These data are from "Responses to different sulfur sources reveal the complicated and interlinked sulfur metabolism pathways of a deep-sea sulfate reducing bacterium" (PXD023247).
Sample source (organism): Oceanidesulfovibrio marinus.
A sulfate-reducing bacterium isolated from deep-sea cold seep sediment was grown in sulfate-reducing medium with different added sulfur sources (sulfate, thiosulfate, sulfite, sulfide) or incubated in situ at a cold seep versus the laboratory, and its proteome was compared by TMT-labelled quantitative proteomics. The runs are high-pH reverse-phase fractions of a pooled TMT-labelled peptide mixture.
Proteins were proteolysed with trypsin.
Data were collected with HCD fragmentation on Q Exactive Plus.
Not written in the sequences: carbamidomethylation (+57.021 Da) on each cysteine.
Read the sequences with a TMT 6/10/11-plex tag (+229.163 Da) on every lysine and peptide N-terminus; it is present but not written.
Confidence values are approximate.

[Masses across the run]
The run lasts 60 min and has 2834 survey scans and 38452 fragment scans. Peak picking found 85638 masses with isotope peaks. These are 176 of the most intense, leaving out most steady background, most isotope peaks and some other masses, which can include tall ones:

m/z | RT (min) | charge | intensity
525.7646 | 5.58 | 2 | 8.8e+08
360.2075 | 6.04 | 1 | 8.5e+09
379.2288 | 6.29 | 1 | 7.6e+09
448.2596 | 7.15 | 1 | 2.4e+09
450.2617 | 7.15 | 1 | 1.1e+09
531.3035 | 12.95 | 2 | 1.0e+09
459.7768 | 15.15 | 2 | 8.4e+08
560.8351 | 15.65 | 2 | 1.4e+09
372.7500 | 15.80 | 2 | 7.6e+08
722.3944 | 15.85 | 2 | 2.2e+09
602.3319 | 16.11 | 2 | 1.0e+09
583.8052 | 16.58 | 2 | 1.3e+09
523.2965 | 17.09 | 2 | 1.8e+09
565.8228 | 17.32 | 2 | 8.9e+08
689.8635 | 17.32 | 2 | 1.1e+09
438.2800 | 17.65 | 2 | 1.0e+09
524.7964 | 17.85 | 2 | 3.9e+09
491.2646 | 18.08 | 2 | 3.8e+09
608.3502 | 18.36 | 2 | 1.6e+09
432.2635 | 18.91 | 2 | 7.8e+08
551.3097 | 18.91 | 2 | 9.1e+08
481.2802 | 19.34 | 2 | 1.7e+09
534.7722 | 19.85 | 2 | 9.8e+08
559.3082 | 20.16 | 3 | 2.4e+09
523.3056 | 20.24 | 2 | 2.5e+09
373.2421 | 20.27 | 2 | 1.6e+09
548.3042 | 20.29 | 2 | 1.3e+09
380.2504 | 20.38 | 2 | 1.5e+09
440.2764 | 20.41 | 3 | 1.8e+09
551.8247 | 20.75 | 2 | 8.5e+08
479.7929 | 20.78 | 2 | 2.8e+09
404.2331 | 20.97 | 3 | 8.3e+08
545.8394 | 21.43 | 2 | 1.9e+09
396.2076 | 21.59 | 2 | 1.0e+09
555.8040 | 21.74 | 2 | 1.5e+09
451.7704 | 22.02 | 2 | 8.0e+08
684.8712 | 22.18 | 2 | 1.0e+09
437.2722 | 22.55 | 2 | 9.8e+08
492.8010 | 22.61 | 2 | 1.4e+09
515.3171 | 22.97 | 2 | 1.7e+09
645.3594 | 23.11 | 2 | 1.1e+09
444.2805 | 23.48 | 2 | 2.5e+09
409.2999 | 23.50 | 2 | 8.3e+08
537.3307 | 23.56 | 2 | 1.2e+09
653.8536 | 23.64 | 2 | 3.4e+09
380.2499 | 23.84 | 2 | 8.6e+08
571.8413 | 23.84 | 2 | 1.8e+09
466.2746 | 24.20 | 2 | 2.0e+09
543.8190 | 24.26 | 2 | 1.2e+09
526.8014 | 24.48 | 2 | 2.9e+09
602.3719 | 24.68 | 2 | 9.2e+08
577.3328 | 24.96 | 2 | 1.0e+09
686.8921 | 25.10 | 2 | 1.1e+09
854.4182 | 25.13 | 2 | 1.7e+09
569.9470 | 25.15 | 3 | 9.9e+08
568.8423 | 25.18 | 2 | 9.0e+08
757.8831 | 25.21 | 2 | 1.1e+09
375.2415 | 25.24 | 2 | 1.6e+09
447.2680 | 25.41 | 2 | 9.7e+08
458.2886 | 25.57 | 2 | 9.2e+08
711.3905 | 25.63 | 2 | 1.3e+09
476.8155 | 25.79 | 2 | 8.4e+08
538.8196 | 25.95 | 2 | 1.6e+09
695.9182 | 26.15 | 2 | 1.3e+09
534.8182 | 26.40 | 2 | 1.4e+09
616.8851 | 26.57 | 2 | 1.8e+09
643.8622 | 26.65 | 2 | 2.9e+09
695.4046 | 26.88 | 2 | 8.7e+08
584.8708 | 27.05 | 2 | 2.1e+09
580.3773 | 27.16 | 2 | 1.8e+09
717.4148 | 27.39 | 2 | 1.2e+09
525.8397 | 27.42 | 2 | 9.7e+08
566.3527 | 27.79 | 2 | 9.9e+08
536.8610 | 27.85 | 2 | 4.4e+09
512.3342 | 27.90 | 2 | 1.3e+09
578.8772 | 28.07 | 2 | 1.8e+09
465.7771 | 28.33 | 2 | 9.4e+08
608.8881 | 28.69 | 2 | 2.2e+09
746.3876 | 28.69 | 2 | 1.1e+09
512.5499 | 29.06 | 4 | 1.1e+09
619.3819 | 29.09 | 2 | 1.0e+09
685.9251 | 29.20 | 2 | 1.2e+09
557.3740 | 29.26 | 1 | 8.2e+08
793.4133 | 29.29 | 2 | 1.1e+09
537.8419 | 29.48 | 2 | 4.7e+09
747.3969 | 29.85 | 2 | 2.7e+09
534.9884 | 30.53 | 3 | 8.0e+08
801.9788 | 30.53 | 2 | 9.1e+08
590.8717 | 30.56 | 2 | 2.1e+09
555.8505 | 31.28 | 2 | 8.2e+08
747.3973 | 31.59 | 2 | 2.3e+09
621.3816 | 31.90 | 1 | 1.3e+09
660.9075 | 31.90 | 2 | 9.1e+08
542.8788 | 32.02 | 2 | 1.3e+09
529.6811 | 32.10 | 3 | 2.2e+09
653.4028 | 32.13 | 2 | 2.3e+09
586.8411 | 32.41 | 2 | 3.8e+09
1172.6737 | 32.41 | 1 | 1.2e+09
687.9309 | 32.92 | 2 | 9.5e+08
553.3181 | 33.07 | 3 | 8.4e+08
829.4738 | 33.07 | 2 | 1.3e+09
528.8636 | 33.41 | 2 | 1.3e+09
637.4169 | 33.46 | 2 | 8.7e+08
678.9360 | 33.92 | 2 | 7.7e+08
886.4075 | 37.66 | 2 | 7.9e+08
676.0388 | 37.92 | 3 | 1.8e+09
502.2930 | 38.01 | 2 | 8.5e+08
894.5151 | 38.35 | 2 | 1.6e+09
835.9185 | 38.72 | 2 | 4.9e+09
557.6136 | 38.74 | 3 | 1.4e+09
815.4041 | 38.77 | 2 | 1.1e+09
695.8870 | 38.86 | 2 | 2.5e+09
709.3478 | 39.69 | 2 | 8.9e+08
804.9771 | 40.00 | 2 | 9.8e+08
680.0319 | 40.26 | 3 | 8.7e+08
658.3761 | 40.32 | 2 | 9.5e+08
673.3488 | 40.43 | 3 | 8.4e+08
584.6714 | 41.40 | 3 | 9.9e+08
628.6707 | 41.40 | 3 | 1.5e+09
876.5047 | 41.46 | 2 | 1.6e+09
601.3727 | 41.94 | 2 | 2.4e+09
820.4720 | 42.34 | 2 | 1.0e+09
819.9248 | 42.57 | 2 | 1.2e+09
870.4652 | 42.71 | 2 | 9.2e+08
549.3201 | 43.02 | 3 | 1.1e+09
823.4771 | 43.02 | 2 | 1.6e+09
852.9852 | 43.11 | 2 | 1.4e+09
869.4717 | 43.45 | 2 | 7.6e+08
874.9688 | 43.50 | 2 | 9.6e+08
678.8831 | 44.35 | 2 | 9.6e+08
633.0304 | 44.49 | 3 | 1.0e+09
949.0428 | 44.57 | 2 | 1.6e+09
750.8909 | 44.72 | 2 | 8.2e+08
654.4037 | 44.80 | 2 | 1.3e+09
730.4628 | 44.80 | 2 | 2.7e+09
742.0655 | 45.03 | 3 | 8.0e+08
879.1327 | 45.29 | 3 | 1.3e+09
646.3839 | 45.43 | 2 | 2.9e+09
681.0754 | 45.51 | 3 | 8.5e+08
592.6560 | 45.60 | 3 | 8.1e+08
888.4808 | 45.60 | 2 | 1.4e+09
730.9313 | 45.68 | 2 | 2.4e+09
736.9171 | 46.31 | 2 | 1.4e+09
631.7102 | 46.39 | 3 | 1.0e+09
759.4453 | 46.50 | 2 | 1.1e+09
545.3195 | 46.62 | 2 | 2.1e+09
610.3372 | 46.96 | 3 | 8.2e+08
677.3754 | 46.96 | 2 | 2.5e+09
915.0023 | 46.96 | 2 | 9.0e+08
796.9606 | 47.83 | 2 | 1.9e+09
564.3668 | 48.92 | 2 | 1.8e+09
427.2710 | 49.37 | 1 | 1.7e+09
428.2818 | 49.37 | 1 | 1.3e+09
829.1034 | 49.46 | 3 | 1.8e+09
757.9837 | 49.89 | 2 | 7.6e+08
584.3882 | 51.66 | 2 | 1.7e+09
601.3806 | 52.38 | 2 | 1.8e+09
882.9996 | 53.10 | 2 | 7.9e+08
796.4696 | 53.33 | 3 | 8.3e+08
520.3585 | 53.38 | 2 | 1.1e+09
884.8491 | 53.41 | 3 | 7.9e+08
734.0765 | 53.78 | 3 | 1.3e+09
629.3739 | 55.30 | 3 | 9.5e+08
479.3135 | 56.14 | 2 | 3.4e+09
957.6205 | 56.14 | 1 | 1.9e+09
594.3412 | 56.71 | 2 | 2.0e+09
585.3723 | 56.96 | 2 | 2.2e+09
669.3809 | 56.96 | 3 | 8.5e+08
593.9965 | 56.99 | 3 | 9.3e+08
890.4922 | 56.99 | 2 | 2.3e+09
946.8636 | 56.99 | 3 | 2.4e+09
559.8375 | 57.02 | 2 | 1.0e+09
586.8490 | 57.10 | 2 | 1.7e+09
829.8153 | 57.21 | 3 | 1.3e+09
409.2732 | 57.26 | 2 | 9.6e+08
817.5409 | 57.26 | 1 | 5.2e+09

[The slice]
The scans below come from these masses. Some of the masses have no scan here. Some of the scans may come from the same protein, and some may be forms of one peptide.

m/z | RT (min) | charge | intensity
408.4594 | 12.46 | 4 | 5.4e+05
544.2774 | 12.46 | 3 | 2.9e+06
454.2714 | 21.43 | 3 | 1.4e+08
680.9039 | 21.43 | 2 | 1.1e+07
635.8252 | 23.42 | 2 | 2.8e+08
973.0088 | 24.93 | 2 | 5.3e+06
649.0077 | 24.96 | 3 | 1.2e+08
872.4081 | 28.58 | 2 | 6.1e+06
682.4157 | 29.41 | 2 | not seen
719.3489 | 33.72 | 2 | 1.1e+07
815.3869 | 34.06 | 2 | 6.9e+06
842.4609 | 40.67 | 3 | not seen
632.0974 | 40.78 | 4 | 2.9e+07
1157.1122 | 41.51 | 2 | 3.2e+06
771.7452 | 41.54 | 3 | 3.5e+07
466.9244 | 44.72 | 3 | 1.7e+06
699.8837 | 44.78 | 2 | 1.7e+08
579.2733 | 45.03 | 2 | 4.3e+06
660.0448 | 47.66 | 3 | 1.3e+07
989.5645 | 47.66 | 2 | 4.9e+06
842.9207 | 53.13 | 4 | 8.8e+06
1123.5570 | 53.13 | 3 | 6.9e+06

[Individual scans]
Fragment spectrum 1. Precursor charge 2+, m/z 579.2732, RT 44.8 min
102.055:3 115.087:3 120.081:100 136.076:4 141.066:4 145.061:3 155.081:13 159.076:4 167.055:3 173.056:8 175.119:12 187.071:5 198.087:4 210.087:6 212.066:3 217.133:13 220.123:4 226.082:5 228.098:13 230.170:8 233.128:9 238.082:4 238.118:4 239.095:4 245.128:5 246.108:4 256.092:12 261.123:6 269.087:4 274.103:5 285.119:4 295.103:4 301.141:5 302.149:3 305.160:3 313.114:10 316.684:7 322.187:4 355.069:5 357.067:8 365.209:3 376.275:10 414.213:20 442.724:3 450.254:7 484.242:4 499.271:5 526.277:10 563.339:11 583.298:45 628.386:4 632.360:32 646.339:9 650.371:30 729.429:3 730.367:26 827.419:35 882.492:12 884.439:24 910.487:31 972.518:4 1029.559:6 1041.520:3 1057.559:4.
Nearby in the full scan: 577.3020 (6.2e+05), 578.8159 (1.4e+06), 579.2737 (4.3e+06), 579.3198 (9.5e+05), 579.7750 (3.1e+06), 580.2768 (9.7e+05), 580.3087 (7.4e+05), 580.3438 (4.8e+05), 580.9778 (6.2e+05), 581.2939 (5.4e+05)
Rank 1: no peptide assigned

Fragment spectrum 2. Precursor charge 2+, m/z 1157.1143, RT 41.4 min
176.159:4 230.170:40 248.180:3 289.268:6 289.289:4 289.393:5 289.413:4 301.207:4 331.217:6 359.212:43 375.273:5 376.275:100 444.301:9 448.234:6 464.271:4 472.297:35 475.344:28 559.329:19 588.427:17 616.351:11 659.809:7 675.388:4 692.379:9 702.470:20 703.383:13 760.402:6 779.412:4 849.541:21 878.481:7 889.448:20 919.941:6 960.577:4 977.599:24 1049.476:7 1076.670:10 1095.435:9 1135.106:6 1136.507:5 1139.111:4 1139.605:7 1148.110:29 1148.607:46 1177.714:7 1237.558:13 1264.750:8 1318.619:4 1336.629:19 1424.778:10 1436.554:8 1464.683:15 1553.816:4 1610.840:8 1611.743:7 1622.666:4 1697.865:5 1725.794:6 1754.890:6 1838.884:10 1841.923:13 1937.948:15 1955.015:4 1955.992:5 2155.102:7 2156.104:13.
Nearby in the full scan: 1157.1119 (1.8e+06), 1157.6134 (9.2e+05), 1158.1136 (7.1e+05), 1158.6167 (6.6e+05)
Rank 1: EISGSGECSTVQFNLVK 99%
What each peak is:
376.275: y1
1148.607: precursor-NH3++
359.212: b1
230.170: cleaved tag
472.297: b2
1148.110: precursor-H2O++
475.344: y2
977.599: y6
849.541: y5
702.470: y4
889.448: b7
1336.629: b11
559.329: b3
588.427: y3
1464.683: b12
1937.948: b16
1237.558: b10
1841.923: y15
703.383: b5
616.351: b4
1838.884: b15
1424.778: y10
1076.670: y7
444.301: a2
1610.840: y12
1264.750: y9
1049.476: b8
1611.743: b13
1177.714: y8
1725.794: b14
331.217: a1
760.402: b6
1754.890: y14
1136.507: b9
1697.865: y13
1955.015: y16
675.388: a5
1318.619: b11-H2O
960.577: y6-NH3
1553.816: y11
Apparently also in the isolation window: AYLDSVPEDGWCEDCLR (2+), giving y3 448.234, b2 464.271, b4 692.379, b5 779.412, b6 878.481, y8 1095.435, y11 1436.554, y13 1622.666

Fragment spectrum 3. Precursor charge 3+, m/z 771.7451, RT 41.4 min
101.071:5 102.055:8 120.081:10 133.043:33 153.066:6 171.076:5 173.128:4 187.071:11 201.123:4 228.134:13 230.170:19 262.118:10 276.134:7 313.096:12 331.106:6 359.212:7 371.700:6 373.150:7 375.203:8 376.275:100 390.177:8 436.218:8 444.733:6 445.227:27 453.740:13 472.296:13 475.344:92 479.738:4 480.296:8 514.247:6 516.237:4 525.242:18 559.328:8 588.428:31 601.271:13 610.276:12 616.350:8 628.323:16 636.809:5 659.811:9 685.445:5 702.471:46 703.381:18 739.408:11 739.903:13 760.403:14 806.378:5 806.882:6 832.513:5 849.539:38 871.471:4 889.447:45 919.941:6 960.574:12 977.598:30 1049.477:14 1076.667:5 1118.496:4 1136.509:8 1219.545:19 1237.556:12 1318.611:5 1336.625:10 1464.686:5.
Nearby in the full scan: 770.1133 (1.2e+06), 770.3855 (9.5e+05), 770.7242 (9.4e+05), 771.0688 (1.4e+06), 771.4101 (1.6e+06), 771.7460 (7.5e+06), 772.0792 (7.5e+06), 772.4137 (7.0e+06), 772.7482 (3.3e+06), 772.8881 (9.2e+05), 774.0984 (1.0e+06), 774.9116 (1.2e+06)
Same neutral mass as scan 2, at another charge and at about the same time. Recurring here: that scan's b12, y1, y2, y3, y4, y5, y6 and y7.
Rank 1: EISGSGECSTVQFNLVK 99%
What each peak is:
376.275: y1
475.344: y2
702.471: y4
889.447: b7
849.539: y5
133.043: Imm-C(cam)
588.428: y3
977.598: y6
230.170: cleaved tag
1219.545: b10-H2O
703.381: b5
1049.477: b8
760.403: b6
472.296: b2
228.134: internal-VQ
960.574: y6-NH3
1237.556: b10
187.071: internal-GE
1336.625: b11
120.081: Imm-F
262.118: internal-FN
559.328: b3
102.055: Imm-E
616.350: b4
1136.509: b9
390.177: internal-QFN
375.203: internal-VQF
359.212: b1
276.134: internal-QF
1076.667: y7
101.071: Imm-Q
832.513: y5-NH3
1464.686: b12
1318.611: b11-H2O
685.445: y4-NH3
173.128: internal-IS-CO
201.123: internal-IS
1118.496: b9-H2O

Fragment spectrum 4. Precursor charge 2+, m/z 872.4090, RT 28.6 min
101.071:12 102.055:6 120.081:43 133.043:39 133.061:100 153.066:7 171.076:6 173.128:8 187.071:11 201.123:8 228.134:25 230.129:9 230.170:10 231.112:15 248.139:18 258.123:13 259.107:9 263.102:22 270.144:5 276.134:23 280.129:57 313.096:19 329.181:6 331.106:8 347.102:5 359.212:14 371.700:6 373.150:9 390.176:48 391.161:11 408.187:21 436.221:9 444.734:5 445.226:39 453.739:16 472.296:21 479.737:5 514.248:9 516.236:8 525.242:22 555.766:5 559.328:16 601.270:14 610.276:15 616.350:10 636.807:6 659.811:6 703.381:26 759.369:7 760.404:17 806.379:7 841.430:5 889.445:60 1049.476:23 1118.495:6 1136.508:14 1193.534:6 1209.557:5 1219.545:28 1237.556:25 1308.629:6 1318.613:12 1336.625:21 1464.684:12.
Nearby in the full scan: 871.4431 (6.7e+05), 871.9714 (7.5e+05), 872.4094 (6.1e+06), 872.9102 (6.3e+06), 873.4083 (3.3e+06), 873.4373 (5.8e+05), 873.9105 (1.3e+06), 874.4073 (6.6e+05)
Relative to scan 3, the neutral mass is about 569.41 Da lighter. Recurring here: scan 3's b5, b6, b7, b8, b9, b10, b11 and b12. Moved by the same mass: that scan's y4 to 133.061 (y1 here), y5 to 280.129 (y2 here), y6 to 408.187 (y3 here).
Rank 1: EISGSGECSTVQFN 99%
What each peak is:
133.061: y1
889.445: b7
280.129: y2
390.176: y3-H2O
120.081: Imm-F
133.043: Imm-C(cam)
1219.545: b10-H2O
703.381: b5
1237.556: b10
228.134: internal-VQ
276.134: internal-QF
1049.476: b8
263.102: y2-NH3
1336.625: b11
472.296: b2
408.187: y3
248.139: internal-QF-CO
760.404: b6
559.328: b3
1136.508: b9
359.212: b1
1464.684: b12
101.071: Imm-Q
1318.613: b11-H2O
187.071: internal-GE
391.161: y3-NH3
230.170: cleaved tag
616.350: b4
173.128: internal-IS-CO
201.123: internal-IS
1308.629: a11
102.055: Imm-E
329.181: internal-TVQ
1118.495: b9-H2O
1209.557: a10
347.102: internal-GEC

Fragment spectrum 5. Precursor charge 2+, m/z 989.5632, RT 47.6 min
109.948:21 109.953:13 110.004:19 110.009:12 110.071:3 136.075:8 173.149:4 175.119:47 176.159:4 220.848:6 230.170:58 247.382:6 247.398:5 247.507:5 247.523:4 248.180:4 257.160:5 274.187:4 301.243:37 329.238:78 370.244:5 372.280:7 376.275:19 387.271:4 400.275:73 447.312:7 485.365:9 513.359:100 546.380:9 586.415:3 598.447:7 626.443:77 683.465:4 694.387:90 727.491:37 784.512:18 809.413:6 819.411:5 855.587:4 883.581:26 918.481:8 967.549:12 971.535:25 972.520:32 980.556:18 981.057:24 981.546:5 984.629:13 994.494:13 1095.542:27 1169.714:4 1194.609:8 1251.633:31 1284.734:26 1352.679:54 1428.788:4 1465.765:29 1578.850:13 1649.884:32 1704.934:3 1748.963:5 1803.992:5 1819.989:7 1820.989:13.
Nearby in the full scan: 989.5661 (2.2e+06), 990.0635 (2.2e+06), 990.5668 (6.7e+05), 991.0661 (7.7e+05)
Rank 1: VALITGVTGQDGSYLVR 99%
What each peak is:
513.359: b3
694.387: y6
329.238: b1
626.443: b4
400.275: b2
230.170: cleaved tag
1352.679: y13
175.119: y1
301.243: a1
727.491: b5
1649.884: y16
1251.633: y12
1465.765: y14
1095.542: y10
883.581: b7
1284.734: b11
981.057: precursor-NH3++
980.556: precursor-H2O++
784.512: b6
994.494: y9
984.629: b8
1578.850: y15
485.365: a3
1194.609: y11
136.075: Imm-Y
598.447: a4
372.280: a2
809.413: y7
1803.992: b16
257.160: y2-NH3
370.244: y3-NH3
274.187: y2
387.271: y3
855.587: a7
1169.714: b10
1428.788: b13
1704.934: b15

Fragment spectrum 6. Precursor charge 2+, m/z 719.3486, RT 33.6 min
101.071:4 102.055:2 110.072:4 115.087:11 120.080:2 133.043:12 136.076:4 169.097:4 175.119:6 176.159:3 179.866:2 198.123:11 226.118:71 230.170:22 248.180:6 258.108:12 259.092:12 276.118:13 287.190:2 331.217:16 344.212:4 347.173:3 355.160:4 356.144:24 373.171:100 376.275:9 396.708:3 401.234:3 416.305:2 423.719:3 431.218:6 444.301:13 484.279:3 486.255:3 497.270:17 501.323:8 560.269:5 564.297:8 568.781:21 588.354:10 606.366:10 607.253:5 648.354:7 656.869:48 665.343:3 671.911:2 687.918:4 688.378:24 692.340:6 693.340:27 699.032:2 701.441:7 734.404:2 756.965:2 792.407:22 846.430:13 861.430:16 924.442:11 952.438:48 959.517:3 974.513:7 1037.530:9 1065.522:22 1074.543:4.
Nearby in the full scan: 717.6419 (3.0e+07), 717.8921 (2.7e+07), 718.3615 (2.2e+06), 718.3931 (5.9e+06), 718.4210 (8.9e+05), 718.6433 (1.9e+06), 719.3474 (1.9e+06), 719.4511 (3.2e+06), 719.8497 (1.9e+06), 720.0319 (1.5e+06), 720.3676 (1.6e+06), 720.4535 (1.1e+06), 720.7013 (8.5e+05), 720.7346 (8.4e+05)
Rank 1: NGYEVCLPQE 99%
What each peak is:
373.171: y3
952.438: b6
693.340: b4
356.144: y3-NH3
1065.522: b7
230.170: cleaved tag
792.407: b5
276.118: y2
258.108: y2-H2O
259.092: y2-NH3
133.043: Imm-C(cam)
924.442: a6
1037.530: a7
564.297: b3
355.160: y3-H2O
344.212: b1
101.071: Imm-Q
136.076: Imm-Y
486.255: y4
401.234: b2
665.343: a4
102.055: Imm-E

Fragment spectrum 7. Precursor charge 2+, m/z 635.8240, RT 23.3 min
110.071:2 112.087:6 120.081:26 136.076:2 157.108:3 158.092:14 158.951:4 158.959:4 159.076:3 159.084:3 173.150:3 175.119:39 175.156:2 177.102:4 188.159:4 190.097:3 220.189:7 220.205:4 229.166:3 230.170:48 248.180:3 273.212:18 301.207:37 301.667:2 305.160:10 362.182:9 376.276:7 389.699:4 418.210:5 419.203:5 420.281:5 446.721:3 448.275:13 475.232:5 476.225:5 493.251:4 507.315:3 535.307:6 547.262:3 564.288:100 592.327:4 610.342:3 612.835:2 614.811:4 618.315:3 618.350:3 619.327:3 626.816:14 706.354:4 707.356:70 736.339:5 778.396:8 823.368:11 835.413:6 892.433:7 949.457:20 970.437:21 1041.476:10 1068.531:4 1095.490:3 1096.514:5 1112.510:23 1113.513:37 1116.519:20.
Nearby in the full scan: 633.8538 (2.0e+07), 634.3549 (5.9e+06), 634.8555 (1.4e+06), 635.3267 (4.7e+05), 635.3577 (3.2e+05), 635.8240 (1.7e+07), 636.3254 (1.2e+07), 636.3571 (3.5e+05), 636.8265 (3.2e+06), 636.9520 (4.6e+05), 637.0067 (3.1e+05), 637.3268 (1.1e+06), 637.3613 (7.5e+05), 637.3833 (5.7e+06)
Rank 1: AFSGDAGGGFR 99%
What each peak is:
564.288: y6
707.356: b5
230.170: cleaved tag
175.119: y1
301.207: b1
120.081: Imm-F
970.437: y10
949.457: b9
273.212: a1
158.092: y1-NH3
626.816: precursor-H2O++
448.275: b2
823.368: y9
305.160: y2-NH3
362.182: y3-NH3
778.396: b6
892.433: b8
112.087: Imm-R-NH3
835.413: b7
535.307: b3
476.225: y5-NH3
419.203: y4-NH3
736.339: y8
420.281: a2
493.251: y5
592.327: b4
507.315: a3
157.108: y1-H2O
547.262: y6-NH3

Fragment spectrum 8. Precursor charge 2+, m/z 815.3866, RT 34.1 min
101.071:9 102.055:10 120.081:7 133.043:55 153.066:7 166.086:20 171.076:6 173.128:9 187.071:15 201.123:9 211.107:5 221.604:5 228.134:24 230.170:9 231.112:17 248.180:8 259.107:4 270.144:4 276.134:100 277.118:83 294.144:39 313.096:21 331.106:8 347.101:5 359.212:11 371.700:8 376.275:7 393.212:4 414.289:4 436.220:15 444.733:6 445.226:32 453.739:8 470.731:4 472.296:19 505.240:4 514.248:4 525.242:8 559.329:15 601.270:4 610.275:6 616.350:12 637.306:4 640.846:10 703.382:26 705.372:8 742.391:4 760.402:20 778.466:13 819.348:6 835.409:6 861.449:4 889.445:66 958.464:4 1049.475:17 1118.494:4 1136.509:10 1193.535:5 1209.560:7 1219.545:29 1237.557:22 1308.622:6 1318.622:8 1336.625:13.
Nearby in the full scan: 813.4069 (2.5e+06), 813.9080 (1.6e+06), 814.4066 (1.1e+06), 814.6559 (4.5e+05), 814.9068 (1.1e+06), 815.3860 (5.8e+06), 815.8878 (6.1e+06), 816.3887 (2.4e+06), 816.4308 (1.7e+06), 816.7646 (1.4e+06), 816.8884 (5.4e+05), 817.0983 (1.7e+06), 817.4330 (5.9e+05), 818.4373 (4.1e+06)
Compared with scan 4, this peptide measures about 114.04 Da lighter. The peaks in common include that scan's b4, b5, b6, b7, b8, b9, b10 and b11. Moved by the same mass: that scan's y2 to 166.086 (y1 here), y3 to 294.144 (y2 here).
Rank 1: EISGSGECSTVQF 99%
What each peak is:
276.134: y2-H2O
277.118: y2-NH3
889.445: b7
133.043: Imm-C(cam)
294.144: y2
1219.545: b10-H2O
703.382: b5
228.134: internal-VQ
1237.557: b10
760.402: b6
166.086: y1
472.296: b2
1049.475: b8
559.329: b3
187.071: internal-GE
1336.625: b11
616.350: b4
359.212: b1
1136.509: b9
102.055: Imm-E
173.128: internal-IS-CO
101.071: Imm-Q
201.123: internal-IS
230.170: cleaved tag
1318.622: b11-H2O
120.081: Imm-F
1209.560: a10
1308.622: a11
347.101: internal-GEC
861.449: a7
1118.494: b9-H2O
742.391: b6-H2O
393.212: y3

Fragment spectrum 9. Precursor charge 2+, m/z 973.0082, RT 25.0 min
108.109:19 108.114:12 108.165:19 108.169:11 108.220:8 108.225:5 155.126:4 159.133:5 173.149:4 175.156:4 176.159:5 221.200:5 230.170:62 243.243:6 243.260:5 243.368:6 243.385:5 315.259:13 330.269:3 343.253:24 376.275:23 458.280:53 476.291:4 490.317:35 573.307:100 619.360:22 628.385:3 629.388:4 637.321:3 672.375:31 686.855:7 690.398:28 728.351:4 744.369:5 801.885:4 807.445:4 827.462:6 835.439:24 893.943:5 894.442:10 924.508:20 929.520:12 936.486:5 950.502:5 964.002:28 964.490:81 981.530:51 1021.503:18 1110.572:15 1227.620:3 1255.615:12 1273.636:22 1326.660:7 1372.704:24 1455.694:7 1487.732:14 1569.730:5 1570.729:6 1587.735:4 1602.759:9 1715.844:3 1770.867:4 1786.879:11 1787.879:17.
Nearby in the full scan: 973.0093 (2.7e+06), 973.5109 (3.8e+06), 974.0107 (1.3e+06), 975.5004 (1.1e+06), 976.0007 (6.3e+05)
Rank 1: IDDVYEGPHAENK 99%
What each peak is:
573.307: b3
964.490: b6
230.170: cleaved tag
458.280: b2
981.530: y7
490.317: y2
672.375: b4
964.002: precursor-H2O++
690.398: y4
835.439: b5
343.253: b1
1372.704: y10
376.275: y1
619.360: y3
1273.636: y9
924.508: y6
1021.503: b7
1110.572: y8
1487.732: y11
315.259: a1
1255.615: b9
1602.759: y12
1455.694: b11
1326.660: b10
686.855: y10++
1570.729: b12 isotope
827.462: y5
744.369: y11++
936.486: a6
1569.730: b12
728.351: b11++
807.445: a5
801.885: y12++
1227.620: a9
637.321: y9++

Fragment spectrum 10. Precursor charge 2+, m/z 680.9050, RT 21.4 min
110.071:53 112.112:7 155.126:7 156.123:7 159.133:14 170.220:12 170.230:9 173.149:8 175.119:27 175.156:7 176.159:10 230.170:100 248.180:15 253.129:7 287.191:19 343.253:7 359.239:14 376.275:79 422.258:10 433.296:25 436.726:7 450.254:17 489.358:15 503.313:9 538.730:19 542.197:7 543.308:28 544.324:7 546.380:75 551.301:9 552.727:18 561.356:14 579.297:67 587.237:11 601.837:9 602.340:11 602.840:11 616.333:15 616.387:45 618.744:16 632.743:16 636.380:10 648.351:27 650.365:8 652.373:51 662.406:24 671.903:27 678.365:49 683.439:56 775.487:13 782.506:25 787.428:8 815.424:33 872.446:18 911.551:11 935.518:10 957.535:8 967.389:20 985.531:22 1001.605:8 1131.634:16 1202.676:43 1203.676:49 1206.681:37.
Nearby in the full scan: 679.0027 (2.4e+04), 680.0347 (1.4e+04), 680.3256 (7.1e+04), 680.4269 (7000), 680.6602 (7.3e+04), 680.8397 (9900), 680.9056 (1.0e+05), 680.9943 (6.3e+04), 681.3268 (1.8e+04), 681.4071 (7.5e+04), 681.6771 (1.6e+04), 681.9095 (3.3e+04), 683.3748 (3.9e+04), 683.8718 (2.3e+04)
Rank 1: GYEVHGIK 65%; else GYEVHGLK 35%
The sequence fits with Ile and with Leu.
What each peak is (first sequence):
230.170: cleaved tag
376.275: y1
546.380: y3
579.297: b3
683.439: y4
110.071: Imm-H
678.365: b4
815.424: b5
671.903: precursor-H2O++
782.506: y5
985.531: b7
287.191: b1
872.446: b6
450.254: b2
489.358: y2
911.551: y6
422.258: a2
551.301: a3
957.535: a7
650.365: a4
787.428: a5
436.726: b6++

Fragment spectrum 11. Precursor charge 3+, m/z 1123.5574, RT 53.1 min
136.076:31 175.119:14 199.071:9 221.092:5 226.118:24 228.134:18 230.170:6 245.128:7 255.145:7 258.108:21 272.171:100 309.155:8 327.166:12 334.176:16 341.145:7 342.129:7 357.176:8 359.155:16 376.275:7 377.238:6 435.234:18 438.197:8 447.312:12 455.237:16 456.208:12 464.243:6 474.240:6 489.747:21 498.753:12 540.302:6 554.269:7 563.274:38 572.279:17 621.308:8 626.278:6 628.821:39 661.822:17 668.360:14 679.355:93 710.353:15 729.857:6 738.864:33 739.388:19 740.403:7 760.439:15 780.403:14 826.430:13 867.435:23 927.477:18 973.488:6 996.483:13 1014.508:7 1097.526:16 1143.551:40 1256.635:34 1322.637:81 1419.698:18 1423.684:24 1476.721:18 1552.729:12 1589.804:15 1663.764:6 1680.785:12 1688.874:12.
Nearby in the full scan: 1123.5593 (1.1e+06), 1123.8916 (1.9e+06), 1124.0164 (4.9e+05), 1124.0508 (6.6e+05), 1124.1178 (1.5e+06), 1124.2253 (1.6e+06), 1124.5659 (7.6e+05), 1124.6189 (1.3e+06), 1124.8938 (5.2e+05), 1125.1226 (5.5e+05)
Rank 1: FYQASTSELYGLVQETPQTESTPFYPR 99%
What each peak is:
272.171: y2
679.355: y5
1322.637: y11
1143.551: b8
1256.635: b9
136.076: Imm-Y
1423.684: y12
226.118: internal-PQ
867.435: y7
258.108: internal-QE
228.134: internal-VQ
927.477: b6
435.234: y3
1419.698: b10
1476.721: b11
661.822: y11++
334.176: internal-LYG
359.155: internal-QET
1097.526: y9
1589.804: b12
668.360: b3
780.403: y6
175.119: y1
826.430: b5
996.483: y8
327.166: internal-TPQ
456.208: internal-QETP
1680.785: y14
1552.729: y13
1688.874: b13
357.176: internal-VQE
309.155: internal-TPQ-H2O
341.145: internal-QET-H2O
1014.508: b7
255.145: y2-NH3
245.128: internal-PF
1663.764: y14-NH3
377.238: b1
230.170: cleaved tag
540.302: b2
221.092: internal-YG

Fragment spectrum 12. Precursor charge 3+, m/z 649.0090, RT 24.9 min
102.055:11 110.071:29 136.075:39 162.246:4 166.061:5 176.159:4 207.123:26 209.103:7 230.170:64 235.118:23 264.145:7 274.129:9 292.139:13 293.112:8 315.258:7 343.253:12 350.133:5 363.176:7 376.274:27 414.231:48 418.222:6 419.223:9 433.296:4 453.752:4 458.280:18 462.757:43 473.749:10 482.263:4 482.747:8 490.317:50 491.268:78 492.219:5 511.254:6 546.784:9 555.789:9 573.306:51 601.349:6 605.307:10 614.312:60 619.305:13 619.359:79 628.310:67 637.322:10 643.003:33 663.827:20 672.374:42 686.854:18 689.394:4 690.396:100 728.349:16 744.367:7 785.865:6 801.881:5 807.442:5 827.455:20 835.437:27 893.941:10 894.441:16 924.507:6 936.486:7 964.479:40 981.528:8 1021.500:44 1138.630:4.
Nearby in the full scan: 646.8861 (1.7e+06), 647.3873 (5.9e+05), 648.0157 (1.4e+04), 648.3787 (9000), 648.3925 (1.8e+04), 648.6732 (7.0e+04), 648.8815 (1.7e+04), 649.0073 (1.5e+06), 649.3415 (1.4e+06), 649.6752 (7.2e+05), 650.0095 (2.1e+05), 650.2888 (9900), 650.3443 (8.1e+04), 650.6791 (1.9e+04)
Same neutral mass as scan 9, at another charge and at about the same time. Recurring here: that scan's y4, y5, y6, y7, y9++, y10++, y11++ and y12++.
Rank 1: IDDVYEGPHAENK 99%
What each peak is:
690.396: y4
619.359: y3
491.268: y7++
628.310: b9++
230.170: cleaved tag
573.306: b3
490.317: y2
414.231: y5++
1021.500: b7
462.757: y6++
672.374: b4
964.479: b6
136.075: Imm-Y
643.003: precursor-H2O+++
110.071: Imm-H
376.274: y1
835.437: b5
207.123: internal-PH-CO
235.118: internal-PH
827.455: y5
663.827: b10++
458.280: b2
686.854: y10++
728.349: b11++
292.139: internal-GPH
619.305: b9-H2O++
343.253: b1
102.055: Imm-E
637.322: y9++
546.784: y8-H2O++
555.789: y8++
981.528: y7
293.112: internal-YE
209.103: internal-HA
315.258: a1
936.486: a6
363.176: internal-GPHA
744.367: y11++
601.349: y3-H2O
924.507: y6
801.881: y12++
350.133: internal-YEG
807.442: a5
482.263: y7-H2O++
453.752: y6-H2O++

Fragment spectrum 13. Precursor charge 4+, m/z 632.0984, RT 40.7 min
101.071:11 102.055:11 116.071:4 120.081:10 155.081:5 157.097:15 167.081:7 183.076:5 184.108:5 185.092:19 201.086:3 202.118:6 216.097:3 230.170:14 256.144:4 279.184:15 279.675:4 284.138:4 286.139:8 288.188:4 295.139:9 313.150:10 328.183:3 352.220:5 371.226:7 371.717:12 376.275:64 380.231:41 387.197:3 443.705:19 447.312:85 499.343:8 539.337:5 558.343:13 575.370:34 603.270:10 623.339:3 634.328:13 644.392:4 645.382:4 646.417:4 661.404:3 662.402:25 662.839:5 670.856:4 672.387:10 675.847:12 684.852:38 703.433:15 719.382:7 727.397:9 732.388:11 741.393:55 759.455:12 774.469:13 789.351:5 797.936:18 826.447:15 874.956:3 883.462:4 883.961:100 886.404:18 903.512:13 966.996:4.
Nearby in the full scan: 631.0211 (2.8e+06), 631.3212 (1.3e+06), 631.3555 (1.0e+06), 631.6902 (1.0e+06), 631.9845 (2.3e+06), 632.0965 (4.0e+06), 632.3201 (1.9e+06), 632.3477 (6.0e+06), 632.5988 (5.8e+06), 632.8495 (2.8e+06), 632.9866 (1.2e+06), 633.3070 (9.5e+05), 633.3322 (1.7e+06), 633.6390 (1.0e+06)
Rank 1: YYRPTEVETLLGDPSQAK 99%
What each peak is:
883.961: b13++
447.312: y2
376.275: y1
741.393: b10++
380.231: y5++
684.852: b9++
575.370: y3
662.402: y4
185.092: internal-PS
797.936: b11++
826.447: b12++
157.097: internal-PS-CO
230.170: cleaved tag
558.343: y3-NH3
634.328: b8++
675.847: b9-H2O++
759.455: y5
371.717: y5-NH3++
732.388: b10-H2O++
102.055: Imm-E
101.071: Imm-Q
313.150: internal-PSQ
295.139: internal-PSQ-H2O
286.139: internal-LGD
167.081: internal-PS-H2O
371.226: y5-H2O++
288.188: y3++
644.392: y4-H2O
279.675: y3-NH3++
966.996: b15-H2O++
216.097: internal-SQ
874.956: b13-H2O++

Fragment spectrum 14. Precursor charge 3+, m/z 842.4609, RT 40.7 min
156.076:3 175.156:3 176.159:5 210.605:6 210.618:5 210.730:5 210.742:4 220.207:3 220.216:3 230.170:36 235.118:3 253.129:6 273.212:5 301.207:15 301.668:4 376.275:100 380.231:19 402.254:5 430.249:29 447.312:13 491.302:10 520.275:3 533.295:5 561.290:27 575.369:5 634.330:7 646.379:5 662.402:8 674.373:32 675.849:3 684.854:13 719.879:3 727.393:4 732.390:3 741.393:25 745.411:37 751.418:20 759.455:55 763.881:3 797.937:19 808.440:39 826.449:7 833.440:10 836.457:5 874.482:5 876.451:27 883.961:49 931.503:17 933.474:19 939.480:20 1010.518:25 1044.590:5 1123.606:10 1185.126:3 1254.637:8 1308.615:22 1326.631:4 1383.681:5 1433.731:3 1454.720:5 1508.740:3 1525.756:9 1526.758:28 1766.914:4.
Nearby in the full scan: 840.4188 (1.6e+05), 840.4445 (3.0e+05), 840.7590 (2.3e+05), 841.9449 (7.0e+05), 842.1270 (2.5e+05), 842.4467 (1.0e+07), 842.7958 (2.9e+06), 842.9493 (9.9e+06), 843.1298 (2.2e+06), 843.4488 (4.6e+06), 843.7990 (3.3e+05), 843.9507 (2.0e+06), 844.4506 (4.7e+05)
The same neutral mass as scan 13, at another charge and at about the same time. Recurring here: that scan's b12++, b13++, y1, y2, y3, y4, y5 and y5++.
Rank 1: YYRPTEVETLLGDPSQAK 99%
What each peak is:
376.275: y1
759.455: y5
883.961: b13++
808.440: y13++
230.170: cleaved tag
561.290: b7-NH3++
741.393: b10++
797.937: b11++
380.231: y5++
931.503: y7
684.854: b9++
447.312: y2
662.402: y4
634.330: b8++
826.449: b12++
575.369: y3
874.482: y6
836.457: precursor-H2O+++
1044.590: y8
1766.914: b13
732.390: b10-H2O++
520.275: b6++
675.849: b9-H2O++

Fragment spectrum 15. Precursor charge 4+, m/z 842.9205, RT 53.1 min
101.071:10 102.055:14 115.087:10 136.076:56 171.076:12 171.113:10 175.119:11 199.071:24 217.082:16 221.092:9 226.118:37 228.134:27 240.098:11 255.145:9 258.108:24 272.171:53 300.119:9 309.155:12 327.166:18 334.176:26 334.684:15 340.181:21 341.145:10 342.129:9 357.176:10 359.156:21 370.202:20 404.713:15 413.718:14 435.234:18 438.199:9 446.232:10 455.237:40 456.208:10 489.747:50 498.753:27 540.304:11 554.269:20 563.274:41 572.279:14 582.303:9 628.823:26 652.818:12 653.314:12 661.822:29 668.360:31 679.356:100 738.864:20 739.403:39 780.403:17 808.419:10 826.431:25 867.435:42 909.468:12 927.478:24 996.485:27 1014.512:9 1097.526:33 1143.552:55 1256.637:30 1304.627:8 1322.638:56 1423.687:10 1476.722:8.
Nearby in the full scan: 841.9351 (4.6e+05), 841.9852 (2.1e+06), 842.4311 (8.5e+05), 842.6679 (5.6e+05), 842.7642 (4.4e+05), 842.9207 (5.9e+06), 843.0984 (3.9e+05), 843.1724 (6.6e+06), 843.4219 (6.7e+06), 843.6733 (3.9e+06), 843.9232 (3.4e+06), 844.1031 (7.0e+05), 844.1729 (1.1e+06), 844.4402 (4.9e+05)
Same neutral mass as scan 11, at another charge and at about the same time. Recurring here: scan 11's y5, y6, y7, y8, y9, y11, y11++ and y12.
Rank 1: FYQASTSELYGLVQETPQTESTPFYPR 99%
What each peak is:
679.356: y5
136.076: Imm-Y
1322.638: y11
1143.552: b8
272.171: y2
867.435: y7
739.403: b4
226.118: internal-PQ
1097.526: y9
668.360: b3
1256.637: b9
661.822: y11++
228.134: internal-VQ
996.485: y8
334.176: internal-LYG
826.431: b5
199.071: internal-SE-H2O
258.108: internal-QE
927.478: b6
359.156: internal-QET
340.181: y5++
327.166: internal-TPQ
435.234: y3
780.403: y6
217.082: internal-SE
102.055: Imm-E
309.155: internal-TPQ-H2O
653.314: y11-NH3++
652.818: y11-H2O++
909.468: b6-H2O
540.304: b2
175.119: y1
240.098: internal-QE-H2O
357.176: internal-VQE
101.071: Imm-Q
456.208: internal-QETP
808.419: b5-H2O
1423.687: y12
171.113: internal-GL
341.145: internal-QET-H2O
1014.512: b7
582.303: y4
255.145: y2-NH3
221.092: internal-YG
1304.627: y11-H2O
1476.722: b11

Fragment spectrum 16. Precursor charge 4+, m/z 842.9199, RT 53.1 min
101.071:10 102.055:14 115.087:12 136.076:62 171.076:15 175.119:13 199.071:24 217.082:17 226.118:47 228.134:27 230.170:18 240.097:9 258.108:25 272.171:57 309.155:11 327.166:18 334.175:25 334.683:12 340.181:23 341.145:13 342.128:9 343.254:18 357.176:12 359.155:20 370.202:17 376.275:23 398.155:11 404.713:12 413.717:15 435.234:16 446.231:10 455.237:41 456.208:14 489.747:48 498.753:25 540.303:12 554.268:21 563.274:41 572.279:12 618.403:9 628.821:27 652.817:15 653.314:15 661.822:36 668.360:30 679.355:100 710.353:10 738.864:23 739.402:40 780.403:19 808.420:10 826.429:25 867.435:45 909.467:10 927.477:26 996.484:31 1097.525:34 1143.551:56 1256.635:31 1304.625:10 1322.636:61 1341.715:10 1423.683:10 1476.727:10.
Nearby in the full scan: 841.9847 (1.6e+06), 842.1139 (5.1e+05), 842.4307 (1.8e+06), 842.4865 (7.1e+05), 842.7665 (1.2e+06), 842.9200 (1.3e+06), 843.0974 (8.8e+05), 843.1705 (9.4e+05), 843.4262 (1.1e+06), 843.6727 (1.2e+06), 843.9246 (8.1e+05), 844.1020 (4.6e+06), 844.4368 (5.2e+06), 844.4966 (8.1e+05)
The same neutral mass as scan 11, in a different charge state and at about the same time. Shared peaks include scan 11's y5, y6, y7, y8, y9, y11, y11++ and y12.
Rank 1: FYQASTSELYGLVQETPQTESTPFYPR 99%
What each peak is:
679.355: y5
136.076: Imm-Y
1322.636: y11
272.171: y2
1143.551: b8
226.118: internal-PQ
867.435: y7
739.402: b4
661.822: y11++
1097.525: y9
996.484: y8
1256.635: b9
668.360: b3
228.134: internal-VQ
927.477: b6
826.429: b5
258.108: internal-QE
334.175: internal-LYG
199.071: internal-SE-H2O
340.181: y5++
359.155: internal-QET
780.403: y6
230.170: cleaved tag
327.166: internal-TPQ
217.082: internal-SE
435.234: y3
653.314: y11-NH3++
652.817: y11-H2O++
102.055: Imm-E
456.208: internal-QETP
175.119: y1
341.145: internal-QET-H2O
357.176: internal-VQE
540.303: b2
309.155: internal-TPQ-H2O
1423.683: y12
1476.727: b11
808.420: b5-H2O
1304.625: y11-H2O
101.071: Imm-Q
909.467: b6-H2O
240.097: internal-QE-H2O

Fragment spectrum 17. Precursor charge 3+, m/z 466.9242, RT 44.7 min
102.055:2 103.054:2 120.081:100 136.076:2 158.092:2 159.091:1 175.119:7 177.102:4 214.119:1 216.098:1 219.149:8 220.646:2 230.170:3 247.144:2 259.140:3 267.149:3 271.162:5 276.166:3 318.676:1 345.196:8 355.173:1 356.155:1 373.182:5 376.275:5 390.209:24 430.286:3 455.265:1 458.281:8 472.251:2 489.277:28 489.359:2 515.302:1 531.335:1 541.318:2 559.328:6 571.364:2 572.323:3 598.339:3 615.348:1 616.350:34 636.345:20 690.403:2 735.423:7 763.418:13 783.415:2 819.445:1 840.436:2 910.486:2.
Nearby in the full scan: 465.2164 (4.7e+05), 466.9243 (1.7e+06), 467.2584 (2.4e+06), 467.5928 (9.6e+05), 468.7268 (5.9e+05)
Rank 1: DLTGFFVNTR 99%
What each peak is:
120.081: Imm-F
616.350: b4
489.277: y4
390.209: y3
636.345: y5
763.418: b5
345.196: b1
219.149: internal-FV-CO
458.281: b2
175.119: y1
735.423: a5
559.328: b3
373.182: y3-NH3
230.170: cleaved tag
598.339: b4-H2O
276.166: y2
430.286: a2
259.140: y2-NH3
541.318: b3-H2O
158.092: y1-NH3
247.144: internal-FV
910.486: b6
840.436: y7
783.415: y6
472.251: y4-NH3
216.098: internal-NT
318.676: y5++
531.335: a3
214.119: internal-VN

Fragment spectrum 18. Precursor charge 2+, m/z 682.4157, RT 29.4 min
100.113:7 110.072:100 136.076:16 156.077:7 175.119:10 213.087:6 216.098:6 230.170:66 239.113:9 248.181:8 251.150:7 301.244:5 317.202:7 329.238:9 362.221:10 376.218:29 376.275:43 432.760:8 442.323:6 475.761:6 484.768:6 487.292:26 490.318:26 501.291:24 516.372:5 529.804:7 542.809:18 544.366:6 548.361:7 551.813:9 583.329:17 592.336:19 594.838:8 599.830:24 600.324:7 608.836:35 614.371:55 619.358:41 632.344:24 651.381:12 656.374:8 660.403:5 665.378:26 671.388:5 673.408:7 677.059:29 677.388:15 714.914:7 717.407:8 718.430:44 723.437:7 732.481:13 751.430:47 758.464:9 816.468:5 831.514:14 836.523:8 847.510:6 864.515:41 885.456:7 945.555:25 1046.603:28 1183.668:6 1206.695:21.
Rank 1: SSIDLATAK 90%
What each peak is:
230.170: cleaved tag
376.275: y1
632.344: b4
732.481: y5
548.361: y3
317.202: b1
673.408: precursor-H2O++
847.510: y6
816.468: b6
Apparently also in the isolation window: VLGDHLHTNLVENK (3+), giving b2 442.323, y2 490.318, b4 614.371, y3 619.358, y4 718.430, b5 751.430, y5 831.514, b6 864.515, y6 945.555, y7 1046.603, y8 1183.668

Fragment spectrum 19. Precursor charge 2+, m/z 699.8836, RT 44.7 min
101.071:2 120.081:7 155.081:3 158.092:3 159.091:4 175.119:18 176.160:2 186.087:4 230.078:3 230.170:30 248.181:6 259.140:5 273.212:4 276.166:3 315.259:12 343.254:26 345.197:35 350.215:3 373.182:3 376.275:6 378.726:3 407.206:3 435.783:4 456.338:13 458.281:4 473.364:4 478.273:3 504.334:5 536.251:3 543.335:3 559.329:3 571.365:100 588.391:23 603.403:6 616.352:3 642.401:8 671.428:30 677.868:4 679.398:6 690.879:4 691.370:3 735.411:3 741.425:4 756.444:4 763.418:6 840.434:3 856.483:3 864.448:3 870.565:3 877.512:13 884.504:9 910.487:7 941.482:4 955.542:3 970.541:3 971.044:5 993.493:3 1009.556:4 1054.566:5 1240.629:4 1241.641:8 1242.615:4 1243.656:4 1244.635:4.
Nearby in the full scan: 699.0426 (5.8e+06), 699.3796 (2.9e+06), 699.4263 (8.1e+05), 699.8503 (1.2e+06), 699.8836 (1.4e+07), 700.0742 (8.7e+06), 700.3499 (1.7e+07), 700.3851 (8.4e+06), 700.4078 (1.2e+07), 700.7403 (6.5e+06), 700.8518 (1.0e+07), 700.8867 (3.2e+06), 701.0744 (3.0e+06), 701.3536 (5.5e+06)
The same neutral mass as scan 17, at another charge and at about the same time. Shared peaks include that scan's b2, b3, b4, b5, b6, y1, y2 and y7.
Rank 1: DLTGFFVNTR 99%
What each peak is:
345.197: b1
230.170: cleaved tag
175.119: y1
120.081: Imm-F
910.487: b6
763.418: b5
1054.566: y9
259.140: y2-NH3
941.482: y8
458.281: b2
690.879: precursor-H2O++
1009.556: b7
373.182: y3-NH3
840.434: y7
158.092: y1-NH3
691.370: precursor-NH3++
616.352: b4
559.329: b3
276.166: y2
Apparently also in the isolation window: EAIVWATNNPGIVQK (3+), giving y1 376.275, y2 504.334, b3 543.335, y3 603.403, b4 642.401, y6 870.565

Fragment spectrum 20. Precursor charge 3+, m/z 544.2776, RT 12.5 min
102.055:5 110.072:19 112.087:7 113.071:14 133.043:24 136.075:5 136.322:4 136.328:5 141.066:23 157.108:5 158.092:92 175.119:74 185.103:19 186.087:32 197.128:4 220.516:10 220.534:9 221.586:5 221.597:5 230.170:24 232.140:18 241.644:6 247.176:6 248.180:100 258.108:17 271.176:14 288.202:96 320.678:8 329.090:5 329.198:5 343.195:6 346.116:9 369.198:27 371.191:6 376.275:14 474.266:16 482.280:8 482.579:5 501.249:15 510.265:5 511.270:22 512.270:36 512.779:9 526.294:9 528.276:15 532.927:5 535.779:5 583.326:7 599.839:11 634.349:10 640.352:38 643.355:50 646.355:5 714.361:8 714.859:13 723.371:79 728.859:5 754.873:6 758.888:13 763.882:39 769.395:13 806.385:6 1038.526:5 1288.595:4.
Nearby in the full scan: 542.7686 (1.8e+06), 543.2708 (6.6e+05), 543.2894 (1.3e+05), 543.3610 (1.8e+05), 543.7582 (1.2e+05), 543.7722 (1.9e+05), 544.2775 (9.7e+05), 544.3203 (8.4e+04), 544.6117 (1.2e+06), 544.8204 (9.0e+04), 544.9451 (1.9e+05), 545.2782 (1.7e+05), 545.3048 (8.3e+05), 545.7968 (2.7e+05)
Rank 1: NACSSIEGTLHGR 99%
What each peak is:
158.092: y1-NH3
175.119: y1
640.352: y6
369.198: y3
133.043: Imm-C(cam)
230.170: cleaved tag
110.072: Imm-H
185.103: y3++
232.140: y2
769.395: y7
482.280: y4
320.678: y6++
112.087: Imm-R-NH3
583.326: y5
241.644: y4++
1038.526: y10-H2O
728.859: b12++
157.108: y1-H2O
102.055: Imm-E

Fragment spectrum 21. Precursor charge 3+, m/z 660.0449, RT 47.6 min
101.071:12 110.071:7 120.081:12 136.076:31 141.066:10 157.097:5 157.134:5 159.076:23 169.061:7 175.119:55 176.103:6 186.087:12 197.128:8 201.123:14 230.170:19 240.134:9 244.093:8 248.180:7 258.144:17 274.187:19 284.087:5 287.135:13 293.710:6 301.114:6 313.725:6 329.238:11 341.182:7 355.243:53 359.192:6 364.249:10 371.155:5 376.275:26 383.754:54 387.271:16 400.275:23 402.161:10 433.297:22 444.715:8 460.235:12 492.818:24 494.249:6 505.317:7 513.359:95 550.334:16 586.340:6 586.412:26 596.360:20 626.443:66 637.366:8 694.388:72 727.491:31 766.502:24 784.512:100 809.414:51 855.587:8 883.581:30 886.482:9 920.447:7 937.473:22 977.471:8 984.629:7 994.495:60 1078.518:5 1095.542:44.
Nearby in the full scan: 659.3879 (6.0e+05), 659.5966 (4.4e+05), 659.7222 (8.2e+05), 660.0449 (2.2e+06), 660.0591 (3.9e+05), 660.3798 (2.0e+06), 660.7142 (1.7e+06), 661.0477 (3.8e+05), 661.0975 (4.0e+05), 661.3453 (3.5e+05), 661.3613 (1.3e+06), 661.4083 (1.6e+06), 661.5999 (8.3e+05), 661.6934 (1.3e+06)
Same neutral mass as scan 5, in a different charge state and at about the same time. The peaks in common include scan 5's b8, y1, y2, y3, y6, y7, y9 and y10.
Rank 1: VALITGVTGQDGSYLVR 99%
What each peak is:
784.512: b6
513.359: b3
694.388: y6
626.443: b4
994.495: y9
175.119: y1
809.414: y7
1095.542: y10
136.076: Imm-Y
727.491: b5
883.581: b7
766.502: b6-H2O
159.076: internal-TG
400.275: b2
937.473: y8
274.187: y2
230.170: cleaved tag
258.144: internal-TGV
387.271: y3
550.334: y4
201.123: internal-VT
287.135: internal-TGQ
186.087: internal-GQ
460.235: y8-H2O++
101.071: Imm-Q
329.238: b1
141.066: internal-TG-H2O
402.161: internal-TGQD
240.134: internal-TGV-H2O
244.093: internal-QD
637.366: y5
855.587: a7
977.471: y9-NH3
920.447: y8-NH3
984.629: b8
359.192: internal-TGVT
301.114: internal-GQD
1078.518: y10-NH3
157.097: internal-GV

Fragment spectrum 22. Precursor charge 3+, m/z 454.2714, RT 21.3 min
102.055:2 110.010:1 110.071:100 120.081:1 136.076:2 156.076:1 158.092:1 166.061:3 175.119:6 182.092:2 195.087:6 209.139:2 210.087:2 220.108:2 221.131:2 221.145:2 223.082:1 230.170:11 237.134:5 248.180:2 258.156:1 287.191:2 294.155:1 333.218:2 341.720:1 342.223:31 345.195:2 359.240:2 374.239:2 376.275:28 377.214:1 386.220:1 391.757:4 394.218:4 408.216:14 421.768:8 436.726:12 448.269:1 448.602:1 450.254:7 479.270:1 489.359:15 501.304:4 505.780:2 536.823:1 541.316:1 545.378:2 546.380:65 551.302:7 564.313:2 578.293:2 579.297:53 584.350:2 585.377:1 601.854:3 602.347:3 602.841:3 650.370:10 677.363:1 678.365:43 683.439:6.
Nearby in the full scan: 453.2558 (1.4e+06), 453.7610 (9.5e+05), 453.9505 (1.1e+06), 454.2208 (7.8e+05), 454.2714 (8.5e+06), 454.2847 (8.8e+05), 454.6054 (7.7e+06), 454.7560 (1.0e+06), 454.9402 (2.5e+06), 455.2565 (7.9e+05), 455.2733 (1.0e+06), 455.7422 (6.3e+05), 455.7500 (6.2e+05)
Rank 1: GYEVHGIK 65%; else GYEVHGLK 35%
The sequence fits with Ile and with Leu.
What each peak is (first sequence):
110.071: Imm-H
546.380: y3
579.297: b3
678.365: b4
342.223: y4++
376.275: y1
489.359: y2
408.216: b5++
436.726: b6++
230.170: cleaved tag
650.370: a4
551.302: a3
450.254: b2
683.439: y4
195.087: internal-HG
237.134: internal-VH
391.757: y5++
102.055: Imm-E
287.191: b1
136.076: Imm-Y
209.139: internal-VH-CO
448.602: precursor-H2O+++ isotope
448.269: precursor-H2O+++
294.155: internal-VHG

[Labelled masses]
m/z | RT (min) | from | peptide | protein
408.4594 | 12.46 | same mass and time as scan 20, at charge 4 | NACSSIEGTLHGR | Uncharacterized protein (A0A6P1ZCB2)
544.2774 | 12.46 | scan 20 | NACSSIEGTLHGR | Uncharacterized protein (A0A6P1ZCB2)
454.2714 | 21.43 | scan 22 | GYEVHGIK (I or L uncertain) | gmd
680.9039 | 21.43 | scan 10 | GYEVHGIK (I or L uncertain) | gmd
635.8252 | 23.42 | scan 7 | AFSGDAGGGFR | Uncharacterized protein (A0A6P1ZCB2)
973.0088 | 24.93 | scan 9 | IDDVYEGPHAENK | gmd
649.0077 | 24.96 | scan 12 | IDDVYEGPHAENK | gmd
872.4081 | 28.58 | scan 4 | EISGSGECSTVQFN | Uncharacterized protein (A0A6P1ZCB2)
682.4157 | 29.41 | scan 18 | SSIDLATAK | Phosphoenolpyruvate synthase (A0ABX6NG78)
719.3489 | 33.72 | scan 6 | NGYEVCLPQE | gmd
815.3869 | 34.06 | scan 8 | EISGSGECSTVQF | Uncharacterized protein (A0A6P1ZCB2)
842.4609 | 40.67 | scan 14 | YYRPTEVETLLGDPSQAK | gmd
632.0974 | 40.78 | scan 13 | YYRPTEVETLLGDPSQAK | gmd
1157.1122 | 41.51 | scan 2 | EISGSGECSTVQFNLVK | Uncharacterized protein (A0A6P1ZCB2)
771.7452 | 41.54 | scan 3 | EISGSGECSTVQFNLVK | Uncharacterized protein (A0A6P1ZCB2)
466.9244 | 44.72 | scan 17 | DLTGFFVNTR | Uncharacterized protein (A0A6P1ZCB2)
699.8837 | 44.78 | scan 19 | DLTGFFVNTR | Uncharacterized protein (A0A6P1ZCB2)
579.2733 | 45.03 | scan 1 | unknown | -
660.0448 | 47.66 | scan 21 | VALITGVTGQDGSYLVR | gmd
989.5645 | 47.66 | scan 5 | VALITGVTGQDGSYLVR | gmd
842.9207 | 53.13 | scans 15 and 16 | FYQASTSELYGLVQETPQTESTPFYPR | gmd
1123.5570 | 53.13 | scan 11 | FYQASTSELYGLVQETPQTESTPFYPR | gmd

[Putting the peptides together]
- Scans 2, 3, 4, 7, 8, 17, 19 and 20: 6 peptides of Uncharacterized protein (DQK91_17765, A0A6P1ZCB2). These scans cover residues 28-38, 49-58 and 152-181 of its 282 residues.
- Scans 5, 6, 9, 10, 11, 12, 13, 14, 15, 16, 21 and 22: 6 peptides of GDP-mannose 4,6-dehydratase (gmd, A0A6P1ZKI0). These scans cover residues 4-20, 26-33, 44-56, 128-154, 301-318 and 353-362 of its 362 residues.